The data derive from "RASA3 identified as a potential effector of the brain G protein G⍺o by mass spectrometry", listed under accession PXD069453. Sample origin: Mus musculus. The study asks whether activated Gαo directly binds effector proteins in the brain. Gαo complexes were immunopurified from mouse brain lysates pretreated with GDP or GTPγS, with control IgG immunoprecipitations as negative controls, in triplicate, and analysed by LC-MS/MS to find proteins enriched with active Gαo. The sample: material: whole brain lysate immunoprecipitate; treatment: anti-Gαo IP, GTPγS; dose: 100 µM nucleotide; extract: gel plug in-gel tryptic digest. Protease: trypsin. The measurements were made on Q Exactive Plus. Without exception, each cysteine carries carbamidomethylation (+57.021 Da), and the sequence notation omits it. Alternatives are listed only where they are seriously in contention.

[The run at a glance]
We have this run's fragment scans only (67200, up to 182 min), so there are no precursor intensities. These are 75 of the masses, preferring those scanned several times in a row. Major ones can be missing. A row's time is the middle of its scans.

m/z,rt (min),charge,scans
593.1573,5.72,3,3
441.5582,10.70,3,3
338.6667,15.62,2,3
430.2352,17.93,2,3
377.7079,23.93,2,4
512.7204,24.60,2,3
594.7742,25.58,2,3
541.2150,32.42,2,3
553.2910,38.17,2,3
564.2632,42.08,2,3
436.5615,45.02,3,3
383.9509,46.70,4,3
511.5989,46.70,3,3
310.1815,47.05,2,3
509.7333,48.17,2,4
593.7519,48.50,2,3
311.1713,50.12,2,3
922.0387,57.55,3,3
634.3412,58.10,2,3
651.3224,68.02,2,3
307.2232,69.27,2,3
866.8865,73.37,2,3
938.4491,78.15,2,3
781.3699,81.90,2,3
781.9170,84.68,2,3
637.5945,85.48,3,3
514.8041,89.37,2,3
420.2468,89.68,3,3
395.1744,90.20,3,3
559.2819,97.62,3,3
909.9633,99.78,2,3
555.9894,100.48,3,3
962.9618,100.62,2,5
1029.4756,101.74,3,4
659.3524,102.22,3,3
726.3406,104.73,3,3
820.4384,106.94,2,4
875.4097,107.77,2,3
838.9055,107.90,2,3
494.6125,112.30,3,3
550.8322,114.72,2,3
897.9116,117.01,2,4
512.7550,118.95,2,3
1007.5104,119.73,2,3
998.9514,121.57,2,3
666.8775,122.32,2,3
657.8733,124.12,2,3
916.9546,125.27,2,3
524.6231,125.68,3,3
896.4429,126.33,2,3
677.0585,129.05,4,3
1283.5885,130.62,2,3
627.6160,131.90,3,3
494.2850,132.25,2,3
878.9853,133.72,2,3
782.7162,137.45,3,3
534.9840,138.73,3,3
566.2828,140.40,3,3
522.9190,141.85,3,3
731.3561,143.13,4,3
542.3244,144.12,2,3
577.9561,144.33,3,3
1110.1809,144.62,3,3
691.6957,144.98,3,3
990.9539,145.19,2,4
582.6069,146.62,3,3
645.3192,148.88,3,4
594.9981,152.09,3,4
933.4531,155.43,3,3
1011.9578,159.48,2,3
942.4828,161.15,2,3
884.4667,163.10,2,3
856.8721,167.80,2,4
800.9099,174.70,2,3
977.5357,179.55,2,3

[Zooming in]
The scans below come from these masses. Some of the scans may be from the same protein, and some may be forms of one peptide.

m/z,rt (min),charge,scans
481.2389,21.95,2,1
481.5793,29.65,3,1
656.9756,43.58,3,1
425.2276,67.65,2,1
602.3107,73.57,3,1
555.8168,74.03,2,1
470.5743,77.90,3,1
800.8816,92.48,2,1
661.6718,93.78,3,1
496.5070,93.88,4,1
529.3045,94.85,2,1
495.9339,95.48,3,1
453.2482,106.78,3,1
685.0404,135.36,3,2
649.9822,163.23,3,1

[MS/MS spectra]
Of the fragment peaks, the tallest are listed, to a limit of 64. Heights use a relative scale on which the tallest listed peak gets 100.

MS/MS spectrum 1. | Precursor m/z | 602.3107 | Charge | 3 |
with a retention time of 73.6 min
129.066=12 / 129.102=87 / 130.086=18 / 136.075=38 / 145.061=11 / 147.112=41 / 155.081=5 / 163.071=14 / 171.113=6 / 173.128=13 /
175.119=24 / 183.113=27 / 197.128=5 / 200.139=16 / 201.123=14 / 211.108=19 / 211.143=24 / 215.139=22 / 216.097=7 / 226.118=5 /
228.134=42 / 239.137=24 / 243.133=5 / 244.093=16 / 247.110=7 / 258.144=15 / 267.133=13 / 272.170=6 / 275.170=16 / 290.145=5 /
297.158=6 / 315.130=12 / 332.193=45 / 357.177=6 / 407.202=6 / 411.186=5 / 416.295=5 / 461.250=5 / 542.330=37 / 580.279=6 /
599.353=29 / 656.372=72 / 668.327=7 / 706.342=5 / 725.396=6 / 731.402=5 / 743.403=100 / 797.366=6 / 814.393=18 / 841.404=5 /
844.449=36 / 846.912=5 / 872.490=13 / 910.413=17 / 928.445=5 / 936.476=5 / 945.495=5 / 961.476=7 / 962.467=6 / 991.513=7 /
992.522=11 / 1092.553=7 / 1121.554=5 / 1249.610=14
Labelled peaks: y1 = 147.112 | y2 = 275.170 | y3 = 332.193 | y5 = 542.330 | y6 = 599.353 | y7 = 656.372 | y8 = 743.403 | y9 = 844.449 | y10 = 991.513 | y12 = 1249.610 | b2 = 228.134 | b3 = 357.177 | b7 = 814.393 | y1-18 = 129.102 | y1-17 = 130.086 | y2-17 = 258.144 | y8-18 = 725.396 | b2-17 = 211.108 | b4-17 = 411.186 | b6-17 = 668.327 | b7-17 = 797.366 | a2 = 200.139 | internal SG = 145.061 | internal GP = 155.081 | internal LG = 171.113 | internal PL = 211.143 | internal NE-28 = 216.097 | internal NE = 244.093 | internal NEA = 315.130
First choice: LNEAKEEFTSGGPLGQK
Confidence in the match: 90%
From: Platelet-activating factor acetylhydrolase IB subunit beta (Pafah1b1, P63005)

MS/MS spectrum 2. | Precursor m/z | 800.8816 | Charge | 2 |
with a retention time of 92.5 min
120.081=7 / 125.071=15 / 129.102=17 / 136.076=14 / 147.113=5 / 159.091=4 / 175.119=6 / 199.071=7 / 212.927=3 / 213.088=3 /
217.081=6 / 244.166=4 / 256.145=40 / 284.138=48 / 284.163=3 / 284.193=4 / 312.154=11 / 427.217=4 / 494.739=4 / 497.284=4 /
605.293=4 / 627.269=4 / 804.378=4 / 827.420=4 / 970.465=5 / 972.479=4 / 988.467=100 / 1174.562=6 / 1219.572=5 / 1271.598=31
Labelled peaks: y1 = 147.113 | y5 = 605.293 | y7 = 804.378 | y9 = 988.467 | y9(2+) = 494.739 | y10 = 1174.562 | y11 = 1271.598 | b2 = 217.081 | b4 = 427.217 | y1-18 = 129.102 | y9-18 = 970.465 | b2-18 = 199.071 | b3-18 = 312.154 | internal PW-28 = 256.145 | internal PW = 284.138 | internal PSAQQD = 627.269 | imm W = 159.091
First choice: DTLPWPSAQQDQSK
Confidence in the match: 99%
From: Neuron navigator 1 (Nav1, Q8CH77)

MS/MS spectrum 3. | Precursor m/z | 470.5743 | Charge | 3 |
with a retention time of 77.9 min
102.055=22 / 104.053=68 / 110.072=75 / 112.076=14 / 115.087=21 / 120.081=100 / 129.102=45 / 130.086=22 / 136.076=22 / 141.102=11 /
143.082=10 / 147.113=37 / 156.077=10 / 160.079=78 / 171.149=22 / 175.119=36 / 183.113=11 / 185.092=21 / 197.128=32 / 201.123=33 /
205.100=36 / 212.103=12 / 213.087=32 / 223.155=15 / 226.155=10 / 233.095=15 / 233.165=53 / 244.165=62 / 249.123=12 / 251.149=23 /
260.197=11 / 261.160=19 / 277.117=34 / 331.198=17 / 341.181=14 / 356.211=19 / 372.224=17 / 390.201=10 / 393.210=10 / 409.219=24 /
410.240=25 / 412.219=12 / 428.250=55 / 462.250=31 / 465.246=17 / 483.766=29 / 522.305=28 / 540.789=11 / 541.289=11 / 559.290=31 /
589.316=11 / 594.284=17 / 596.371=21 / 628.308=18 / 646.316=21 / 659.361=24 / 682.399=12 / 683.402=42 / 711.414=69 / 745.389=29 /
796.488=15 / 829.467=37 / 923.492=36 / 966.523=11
Labelled peaks: y1 = 175.119 | y3 = 409.219 | y4 = 522.305 | y5 = 659.361 | y7 = 829.467 | y8 = 966.523 | y8(2+) = 483.766 | y9(2+) = 540.789 | y10(2+) = 589.316 | y10(3+) = 393.210 | b2 = 233.095 | a2 = 205.100 | imm M = 104.053 | imm H = 110.072 | imm F = 120.081 | y9(2+) isotope = 541.289
First choice: MTPNHGLHLSFR
Confidence in the match: 99%
From: Neuron navigator 1 (Nav1, Q8CH77)

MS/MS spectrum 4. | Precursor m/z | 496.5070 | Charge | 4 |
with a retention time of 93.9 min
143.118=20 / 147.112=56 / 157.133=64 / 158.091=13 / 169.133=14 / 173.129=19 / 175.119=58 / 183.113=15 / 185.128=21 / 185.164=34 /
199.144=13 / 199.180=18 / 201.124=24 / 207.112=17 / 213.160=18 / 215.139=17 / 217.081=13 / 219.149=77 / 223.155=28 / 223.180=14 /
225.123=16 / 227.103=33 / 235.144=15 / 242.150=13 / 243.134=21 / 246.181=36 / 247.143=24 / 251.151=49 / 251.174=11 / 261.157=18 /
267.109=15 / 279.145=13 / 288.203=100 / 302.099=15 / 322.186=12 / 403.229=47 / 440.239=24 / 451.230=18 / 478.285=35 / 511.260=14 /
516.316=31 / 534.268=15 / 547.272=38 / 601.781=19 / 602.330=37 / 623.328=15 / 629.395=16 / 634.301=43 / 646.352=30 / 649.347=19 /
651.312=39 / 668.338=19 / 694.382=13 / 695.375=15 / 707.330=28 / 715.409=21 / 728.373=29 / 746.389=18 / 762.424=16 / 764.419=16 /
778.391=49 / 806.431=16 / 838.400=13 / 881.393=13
Labelled peaks: y1 = 175.119 | y2 = 288.203 | y3 = 403.229 | y4 = 516.316 | y5 = 629.395 | b2 = 251.151 | b3 = 322.186 | b4 = 451.230 | b8 = 881.393 | y1-17 = 158.091 | b5-18 = 534.268 | a2 = 223.155
First choice: HLAETAEEKDTELLDLR
Confidence in the match: 99%
From: Neuron navigator 1 (Nav1, Q8CH77)

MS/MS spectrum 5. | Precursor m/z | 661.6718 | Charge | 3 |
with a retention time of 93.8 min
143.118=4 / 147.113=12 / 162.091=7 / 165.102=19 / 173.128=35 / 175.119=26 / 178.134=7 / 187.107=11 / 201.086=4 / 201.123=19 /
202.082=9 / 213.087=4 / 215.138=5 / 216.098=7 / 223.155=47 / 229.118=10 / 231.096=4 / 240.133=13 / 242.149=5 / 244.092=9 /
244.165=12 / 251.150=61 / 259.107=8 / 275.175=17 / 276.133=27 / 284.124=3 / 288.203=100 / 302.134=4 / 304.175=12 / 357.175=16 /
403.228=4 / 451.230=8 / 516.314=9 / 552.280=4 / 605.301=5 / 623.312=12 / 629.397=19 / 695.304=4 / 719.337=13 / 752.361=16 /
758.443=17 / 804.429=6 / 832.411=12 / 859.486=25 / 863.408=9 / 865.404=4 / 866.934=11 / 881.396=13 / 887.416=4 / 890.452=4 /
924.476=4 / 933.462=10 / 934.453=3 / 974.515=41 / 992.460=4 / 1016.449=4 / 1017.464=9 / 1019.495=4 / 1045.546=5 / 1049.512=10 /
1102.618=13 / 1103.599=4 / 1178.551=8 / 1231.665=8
The same neutral mass as scan 4, at another charge and at about the same time. Shared peaks include that scan's b2, b4, b8, y1, y2, y3, y4 and y5.
Labelled peaks: y1 = 175.119 | y2 = 288.203 | y3 = 403.228 | y4 = 516.314 | y5 = 629.397 | y6 = 758.443 | y7 = 859.486 | y8 = 974.515 | y9 = 1102.618 | y10 = 1231.665 | y15(2+) = 866.934 | b2 = 251.150 | b4 = 451.230 | b5 = 552.280 | b6 = 623.312 | b7 = 752.361 | b8 = 881.396 | b3-18 = 304.175 | b6-18 = 605.301 | b9-17 = 992.460 | a2 = 223.155 | internal AE = 201.086 | internal LD-28 = 201.123 | internal ET-18 = 213.087 | internal LD = 229.118 | internal ET = 231.096 | internal AET-18 = 284.124 | internal AET = 302.134
First choice: HLAETAEEKDTELLDLR
Confidence in the match: 99%
From: Neuron navigator 1 (Nav1, Q8CH77)

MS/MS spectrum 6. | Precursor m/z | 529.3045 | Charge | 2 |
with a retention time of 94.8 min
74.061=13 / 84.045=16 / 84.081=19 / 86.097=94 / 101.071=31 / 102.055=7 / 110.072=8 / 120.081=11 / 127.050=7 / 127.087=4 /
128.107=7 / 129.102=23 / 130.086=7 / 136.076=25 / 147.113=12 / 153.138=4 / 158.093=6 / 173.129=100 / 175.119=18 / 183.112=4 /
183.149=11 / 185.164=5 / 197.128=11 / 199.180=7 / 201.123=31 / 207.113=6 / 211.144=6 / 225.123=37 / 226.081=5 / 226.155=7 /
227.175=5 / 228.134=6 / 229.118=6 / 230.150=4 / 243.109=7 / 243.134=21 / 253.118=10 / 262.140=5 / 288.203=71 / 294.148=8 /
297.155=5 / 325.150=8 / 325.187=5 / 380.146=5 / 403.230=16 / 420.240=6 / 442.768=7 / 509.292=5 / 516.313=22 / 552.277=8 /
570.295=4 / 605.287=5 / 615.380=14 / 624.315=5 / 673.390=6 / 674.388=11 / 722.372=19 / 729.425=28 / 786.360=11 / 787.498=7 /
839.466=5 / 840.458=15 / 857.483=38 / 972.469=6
Labelled peaks: y1 = 175.119 | y2 = 288.203 | y3 = 403.230 | y4 = 516.313 | y5 = 615.380 | y6 = 729.425 | y7 = 857.483 | b2 = 201.123 | y1-17 = 158.093 | y7-18 = 839.466 | y7-17 = 840.458 | y7-18(2+) = 420.240 | b2-18 = 183.112 | a1 = 74.061 | a2 = 173.129 | internal VQ = 228.134 | internal LD = 229.118 | internal QN = 243.109 | imm Q-17 = 84.045 | imm L/I = 86.097 | imm Q = 101.071
First choice: TVQNVLDLR
Confidence in the match: 99%
From: Neuron navigator 1 (Nav1, Q8CH77)

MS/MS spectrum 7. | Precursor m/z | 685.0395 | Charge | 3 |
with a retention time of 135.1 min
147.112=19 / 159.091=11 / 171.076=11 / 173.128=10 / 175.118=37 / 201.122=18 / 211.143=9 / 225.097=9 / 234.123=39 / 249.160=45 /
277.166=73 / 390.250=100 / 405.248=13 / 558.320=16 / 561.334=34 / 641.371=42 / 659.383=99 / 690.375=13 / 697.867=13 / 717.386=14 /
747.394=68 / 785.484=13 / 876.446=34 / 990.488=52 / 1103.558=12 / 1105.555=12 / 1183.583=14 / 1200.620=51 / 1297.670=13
Labelled peaks: y1 = 175.118 | y5 = 561.334 | y6 = 690.375 | y7 = 747.394 | y8 = 876.446 | y9 = 990.488 | y10 = 1103.558 | y11 = 1200.620 | y12 = 1297.670 | y13(2+) = 697.867 | b2 = 277.166 | b3 = 390.250 | b6 = 659.383 | y11-17 = 1183.583 | b6-18 = 641.371 | internal SL-28 = 173.128 | internal SL = 201.122 | internal LP = 211.143 | internal PPPL = 405.248
First choice: [+26.0157]-LHLPTAPPPLNEGESLVSR
Confidence in the match: 90%
From: Isoform 2 of Ankyrin-2 (Ank2, Q8C8R3-2)

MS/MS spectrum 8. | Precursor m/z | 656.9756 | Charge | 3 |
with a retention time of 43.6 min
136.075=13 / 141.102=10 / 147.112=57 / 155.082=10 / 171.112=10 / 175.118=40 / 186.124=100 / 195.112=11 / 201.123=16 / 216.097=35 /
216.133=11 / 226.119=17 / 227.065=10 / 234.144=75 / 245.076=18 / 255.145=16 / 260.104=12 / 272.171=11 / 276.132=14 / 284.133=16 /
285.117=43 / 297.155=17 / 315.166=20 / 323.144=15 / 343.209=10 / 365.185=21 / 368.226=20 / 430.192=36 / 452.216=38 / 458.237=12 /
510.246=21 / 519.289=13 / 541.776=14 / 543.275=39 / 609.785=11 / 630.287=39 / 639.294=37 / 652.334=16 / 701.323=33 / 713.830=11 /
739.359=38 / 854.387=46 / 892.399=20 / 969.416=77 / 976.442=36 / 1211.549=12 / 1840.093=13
Labelled peaks: y1 = 147.112 | y2 = 234.144 | y3 = 365.185 | y4 = 452.216 | y6 = 652.334 | y7 = 739.359 | y8 = 854.387 | y9 = 969.416 | y11 = 1211.549 | y13(2+) = 713.830 | y16(2+) = 892.399 | b2 = 186.124 | b3 = 315.166 | b4 = 430.192 | b5 = 543.275 | y2-18 = 216.133 | b3-18 = 297.155 | internal IS = 201.123 | internal SQ = 216.097 | internal ED-18 = 227.065 | internal ED = 245.076 | internal SQNK = 458.237
First choice: GKEDISQNKDDSSLSMSK
Confidence in the match: 99%
From: Oxysterol-binding protein-related protein 8 (Osbpl8, B9EJ86)

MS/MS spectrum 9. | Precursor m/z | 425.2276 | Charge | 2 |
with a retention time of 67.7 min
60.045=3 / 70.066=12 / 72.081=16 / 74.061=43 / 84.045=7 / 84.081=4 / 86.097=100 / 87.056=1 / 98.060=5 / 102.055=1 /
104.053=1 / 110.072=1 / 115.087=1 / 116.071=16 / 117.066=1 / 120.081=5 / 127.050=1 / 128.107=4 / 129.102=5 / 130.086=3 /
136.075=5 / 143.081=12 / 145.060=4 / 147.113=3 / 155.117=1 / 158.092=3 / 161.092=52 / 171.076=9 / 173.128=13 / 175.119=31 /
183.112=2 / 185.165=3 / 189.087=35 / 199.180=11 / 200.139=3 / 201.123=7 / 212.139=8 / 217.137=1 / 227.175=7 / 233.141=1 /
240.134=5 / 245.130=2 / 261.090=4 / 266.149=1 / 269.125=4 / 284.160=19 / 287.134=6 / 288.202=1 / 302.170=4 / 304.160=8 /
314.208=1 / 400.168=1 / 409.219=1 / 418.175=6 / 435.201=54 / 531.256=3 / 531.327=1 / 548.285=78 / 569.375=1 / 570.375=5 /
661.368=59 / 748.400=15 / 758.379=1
Labelled peaks: y1 = 147.113 | y4 = 548.285 | y5 = 661.368 | y6 = 748.400 | b2 = 189.087 | b3 = 302.170 | y1-18 = 129.102 | y1-17 = 130.086 | y4-17 = 531.256 | b2-18 = 171.076 | b3-18 = 284.160 | a1 = 74.061 | a2 = 161.092 | internal SI-28 = 173.128 | internal SI-18 = 183.112 | internal SI = 201.123 | imm S = 60.045 | imm Q-17 = 84.045 | imm K-17 = 84.081 | imm L/I = 86.097
First choice: TSIQCLK
Confidence in the match: 90%
From: Protein DOP1B (Dop1b, Q3UHQ6)

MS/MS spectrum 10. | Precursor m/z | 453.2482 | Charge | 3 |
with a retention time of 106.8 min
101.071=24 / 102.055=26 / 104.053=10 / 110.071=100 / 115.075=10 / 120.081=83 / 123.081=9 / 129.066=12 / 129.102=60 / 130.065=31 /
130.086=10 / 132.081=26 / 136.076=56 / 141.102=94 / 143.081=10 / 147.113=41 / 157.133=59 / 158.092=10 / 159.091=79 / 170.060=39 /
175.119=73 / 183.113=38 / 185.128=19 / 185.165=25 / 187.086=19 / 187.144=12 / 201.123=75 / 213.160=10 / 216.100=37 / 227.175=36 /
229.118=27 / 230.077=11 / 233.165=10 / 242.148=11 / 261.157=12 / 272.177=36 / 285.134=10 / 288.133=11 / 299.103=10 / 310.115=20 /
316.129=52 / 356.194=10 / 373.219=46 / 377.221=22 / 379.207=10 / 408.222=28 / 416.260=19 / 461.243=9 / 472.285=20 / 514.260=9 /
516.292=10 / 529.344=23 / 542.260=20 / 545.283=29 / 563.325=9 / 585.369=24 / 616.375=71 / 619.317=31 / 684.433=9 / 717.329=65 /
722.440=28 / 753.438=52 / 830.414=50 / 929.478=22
Labelled peaks: y1 = 175.119 | y3 = 416.260 | y4 = 529.344 | y5 = 616.375 | y6 = 753.438 | y6(2+) = 377.221 | b2 = 216.100 | y1-17 = 158.092 | imm Q = 101.071 | imm E = 102.055 | imm H = 110.071 | imm F = 120.081
First choice: NTEFIHSLLQR
Confidence in the match: 90%
From: Protein DOP1B (Dop1b, Q3UHQ6)

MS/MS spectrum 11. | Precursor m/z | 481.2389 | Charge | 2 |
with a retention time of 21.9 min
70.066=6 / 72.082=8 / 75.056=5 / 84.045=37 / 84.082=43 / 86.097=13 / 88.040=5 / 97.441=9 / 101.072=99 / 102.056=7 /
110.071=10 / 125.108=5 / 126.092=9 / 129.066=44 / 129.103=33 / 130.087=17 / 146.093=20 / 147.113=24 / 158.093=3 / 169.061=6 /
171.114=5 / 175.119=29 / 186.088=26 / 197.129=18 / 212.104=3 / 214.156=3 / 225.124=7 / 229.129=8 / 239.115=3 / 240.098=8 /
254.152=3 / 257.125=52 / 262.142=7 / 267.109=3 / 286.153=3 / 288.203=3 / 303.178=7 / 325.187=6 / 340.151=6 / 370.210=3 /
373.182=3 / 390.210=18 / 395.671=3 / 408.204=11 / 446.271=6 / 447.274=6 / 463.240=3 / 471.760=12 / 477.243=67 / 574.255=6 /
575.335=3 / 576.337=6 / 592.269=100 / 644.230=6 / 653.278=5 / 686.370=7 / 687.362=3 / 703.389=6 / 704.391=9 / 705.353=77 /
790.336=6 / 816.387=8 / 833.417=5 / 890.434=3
Labelled peaks: y1 = 175.119 | y2 = 303.178 | y3 = 390.210 | y4 = 477.243 | y5 = 592.269 | y6 = 705.353 | y7 = 833.417 | y8 = 890.434 | b2 = 129.066 | b3 = 257.125 | b4 = 370.210 | y1-17 = 158.093 | y2-17 = 286.153 | y3-17 = 373.182 | y5-18 = 574.255 | y7-17 = 816.387 | y7-18(2+) = 408.204 | b3-18 = 239.115 | b3-17 = 240.098 | a2 = 101.072 | a3 = 229.129 | internal GQ = 186.088 | imm Q-17 = 84.045 | imm L/I = 86.097 | imm D = 88.040
First choice: AGQLDSSQR
Confidence in the match: 99%
From: Neuron navigator 1 (Nav1, Q8CH77)

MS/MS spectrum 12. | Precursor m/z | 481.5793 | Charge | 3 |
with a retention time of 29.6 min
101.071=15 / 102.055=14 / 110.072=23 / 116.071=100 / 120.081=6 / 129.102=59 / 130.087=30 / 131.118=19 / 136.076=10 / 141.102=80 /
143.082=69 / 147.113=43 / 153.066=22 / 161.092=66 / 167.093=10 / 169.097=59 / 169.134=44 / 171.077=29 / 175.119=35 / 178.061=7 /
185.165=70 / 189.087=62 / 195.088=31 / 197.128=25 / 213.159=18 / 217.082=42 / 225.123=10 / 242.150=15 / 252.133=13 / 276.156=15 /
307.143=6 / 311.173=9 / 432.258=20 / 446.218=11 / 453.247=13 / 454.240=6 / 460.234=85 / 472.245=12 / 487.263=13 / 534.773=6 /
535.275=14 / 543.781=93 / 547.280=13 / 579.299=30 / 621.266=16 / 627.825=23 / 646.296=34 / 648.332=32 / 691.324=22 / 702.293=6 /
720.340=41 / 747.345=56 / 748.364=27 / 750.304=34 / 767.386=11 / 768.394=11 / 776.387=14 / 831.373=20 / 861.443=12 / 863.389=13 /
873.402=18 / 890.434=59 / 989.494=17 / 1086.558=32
Labelled peaks: y1 = 147.113 | y2 = 276.156 | y3 = 432.258 | y4 = 547.280 | y5 = 648.332 | y6 = 776.387 | y7 = 890.434 | y8 = 989.494 | y9 = 1086.558 | y9(2+) = 543.781 | y10(2+) = 579.299 | y11(2+) = 627.825 | b2 = 189.087 | y1-18 = 129.102 | y1-17 = 130.087 | y7-17 = 873.402 | y9-18(2+) = 534.773 | b2-18 = 171.077 | a2 = 161.092 | internal PVN = 311.173 | imm Q = 101.071 | imm E = 102.055
First choice: STPAPVNQTDREK
Confidence in the match: 99%
From: Neuron navigator 1 (Nav1, Q8CH77)

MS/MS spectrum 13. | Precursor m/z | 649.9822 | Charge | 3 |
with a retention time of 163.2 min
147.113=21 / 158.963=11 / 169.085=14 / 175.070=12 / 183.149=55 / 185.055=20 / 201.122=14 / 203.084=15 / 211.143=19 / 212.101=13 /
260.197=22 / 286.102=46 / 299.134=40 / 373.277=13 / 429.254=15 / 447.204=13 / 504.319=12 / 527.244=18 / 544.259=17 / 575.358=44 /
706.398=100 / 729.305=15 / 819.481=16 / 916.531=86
Labelled peaks: y1 = 147.113 | y2 = 260.197 | y3 = 373.277 | y4 = 504.319 | y5 = 575.358 | y6 = 706.398 | y7 = 819.481 | y8 = 916.531 | b2-18 = 185.055 | b3-18 = 286.102 | a2 = 175.070 | internal PL-28 = 183.149 | internal SL = 201.122 | internal MA = 203.084 | internal PL = 211.143 | internal PN = 212.101 | internal PNS = 299.134 | internal AMLL = 429.254 | internal PNSLD = 527.244 | internal PLMAM = 544.259
First choice: DSTPNSLDSDPLMAMLLK
Confidence in the match: 90%
From: Neuron navigator 1 (Nav1, Q8CH77)

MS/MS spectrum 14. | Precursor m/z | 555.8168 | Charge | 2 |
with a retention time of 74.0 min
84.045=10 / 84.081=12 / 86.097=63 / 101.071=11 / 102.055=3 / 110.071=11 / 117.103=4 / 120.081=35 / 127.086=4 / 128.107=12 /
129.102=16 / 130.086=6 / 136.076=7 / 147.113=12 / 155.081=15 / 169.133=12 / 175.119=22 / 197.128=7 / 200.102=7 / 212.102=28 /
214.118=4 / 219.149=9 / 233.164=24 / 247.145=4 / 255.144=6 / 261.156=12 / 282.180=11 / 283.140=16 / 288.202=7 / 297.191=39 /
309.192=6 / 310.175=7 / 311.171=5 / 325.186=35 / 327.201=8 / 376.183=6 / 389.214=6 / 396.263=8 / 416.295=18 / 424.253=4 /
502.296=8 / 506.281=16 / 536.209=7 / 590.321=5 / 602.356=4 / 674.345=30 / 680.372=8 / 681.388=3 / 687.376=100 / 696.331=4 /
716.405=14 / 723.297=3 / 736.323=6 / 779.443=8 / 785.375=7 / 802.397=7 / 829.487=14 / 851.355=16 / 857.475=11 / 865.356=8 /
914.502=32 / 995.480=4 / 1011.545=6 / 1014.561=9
Labelled peaks: y1 = 175.119 | y2 = 288.202 | y5 = 590.321 | y6 = 687.376 | y8 = 857.475 | y9 = 914.502 | y10 = 1011.545 | y10(2+) = 506.281 | b2 = 197.128 | b4 = 311.171 | b5 = 424.253 | a2 = 169.133 | internal PGG = 212.102 | internal PGGL = 325.186 | imm L/I = 86.097
First choice: VPGGLPTSNLR
Confidence in the match: 99%
From: Neuron navigator 1 (Nav1, Q8CH77)

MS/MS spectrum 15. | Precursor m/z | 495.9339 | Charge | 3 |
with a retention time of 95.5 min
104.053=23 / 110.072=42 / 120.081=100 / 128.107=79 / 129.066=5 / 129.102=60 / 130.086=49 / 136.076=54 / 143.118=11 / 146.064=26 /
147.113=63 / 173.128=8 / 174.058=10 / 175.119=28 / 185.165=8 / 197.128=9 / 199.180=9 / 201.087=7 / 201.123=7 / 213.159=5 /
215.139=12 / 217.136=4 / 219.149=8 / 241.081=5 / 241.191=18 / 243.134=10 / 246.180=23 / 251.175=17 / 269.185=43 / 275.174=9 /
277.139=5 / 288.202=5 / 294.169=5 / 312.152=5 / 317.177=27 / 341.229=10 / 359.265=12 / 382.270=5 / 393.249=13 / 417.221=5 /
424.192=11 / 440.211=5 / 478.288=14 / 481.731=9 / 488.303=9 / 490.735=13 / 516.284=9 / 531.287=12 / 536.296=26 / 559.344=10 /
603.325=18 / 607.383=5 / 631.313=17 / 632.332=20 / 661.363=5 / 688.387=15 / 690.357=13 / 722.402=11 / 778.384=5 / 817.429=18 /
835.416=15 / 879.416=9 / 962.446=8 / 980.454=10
Labelled peaks: y1 = 147.113 | y2 = 246.180 | y3 = 393.249 | y3(2+) = 197.128 | y5 = 607.383 | y6 = 722.402 | b2 = 294.169 | b4 = 536.296 | b5(2+) = 317.177 | b7 = 879.416 | b7(2+) = 440.211 | b8 = 980.454 | b8(2+) = 490.735 | y1-18 = 129.102 | y1-17 = 130.086 | b2-17 = 277.139 | b8-18 = 962.446 | b8-18(2+) = 481.731 | internal TI = 215.139 | internal LE = 243.134 | imm M = 104.053 | imm H = 110.072 | imm F = 120.081
First choice: HRLEPMDTIFVK
Confidence in the match: 99%
From: Rho GTPase-activating protein 23 (Arhgap23, Q69ZH9)

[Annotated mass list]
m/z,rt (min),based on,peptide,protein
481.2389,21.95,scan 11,AGQLDSSQR,Nav1
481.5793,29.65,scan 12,STPAPVNQTDREK,Nav1
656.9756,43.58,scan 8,GKEDISQNKDDSSLSMSK,Osbpl8
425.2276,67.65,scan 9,TSIQCLK,Dop1b
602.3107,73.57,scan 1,LNEAKEEFTSGGPLGQK,Pafah1b1
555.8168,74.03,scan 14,VPGGLPTSNLR,Nav1
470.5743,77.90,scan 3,MTPNHGLHLSFR,Nav1
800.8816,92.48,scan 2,DTLPWPSAQQDQSK,Nav1
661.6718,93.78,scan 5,HLAETAEEKDTELLDLR,Nav1
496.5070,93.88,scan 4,HLAETAEEKDTELLDLR,Nav1
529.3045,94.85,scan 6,TVQNVLDLR,Nav1
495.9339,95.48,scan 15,HRLEPMDTIFVK,Arhgap23
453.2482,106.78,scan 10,NTEFIHSLLQR,Dop1b
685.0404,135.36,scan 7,[+26.0157]-LHLPTAPPPLNEGESLVSR,Ank2
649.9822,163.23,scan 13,DSTPNSLDSDPLMAMLLK,Nav1

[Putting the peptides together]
- Scans 2, 3, 4, 5, 6, 11, 12, 13 and 14: 8 peptides of Neuron navigator 1 (Nav1, Q8CH77). These scans cover residues 79-89, 264-272, 728-740, 928-936, 1125-1141, 1662-1673, 1795-1808 and 1833-1850 of its 1875 residues.
- Scans 9 and 10: 2 peptides of Protein DOP1B (Dop1b, Q3UHQ6). These scans cover residues 1009-1015 and 1368-1378 of its 2295 residues.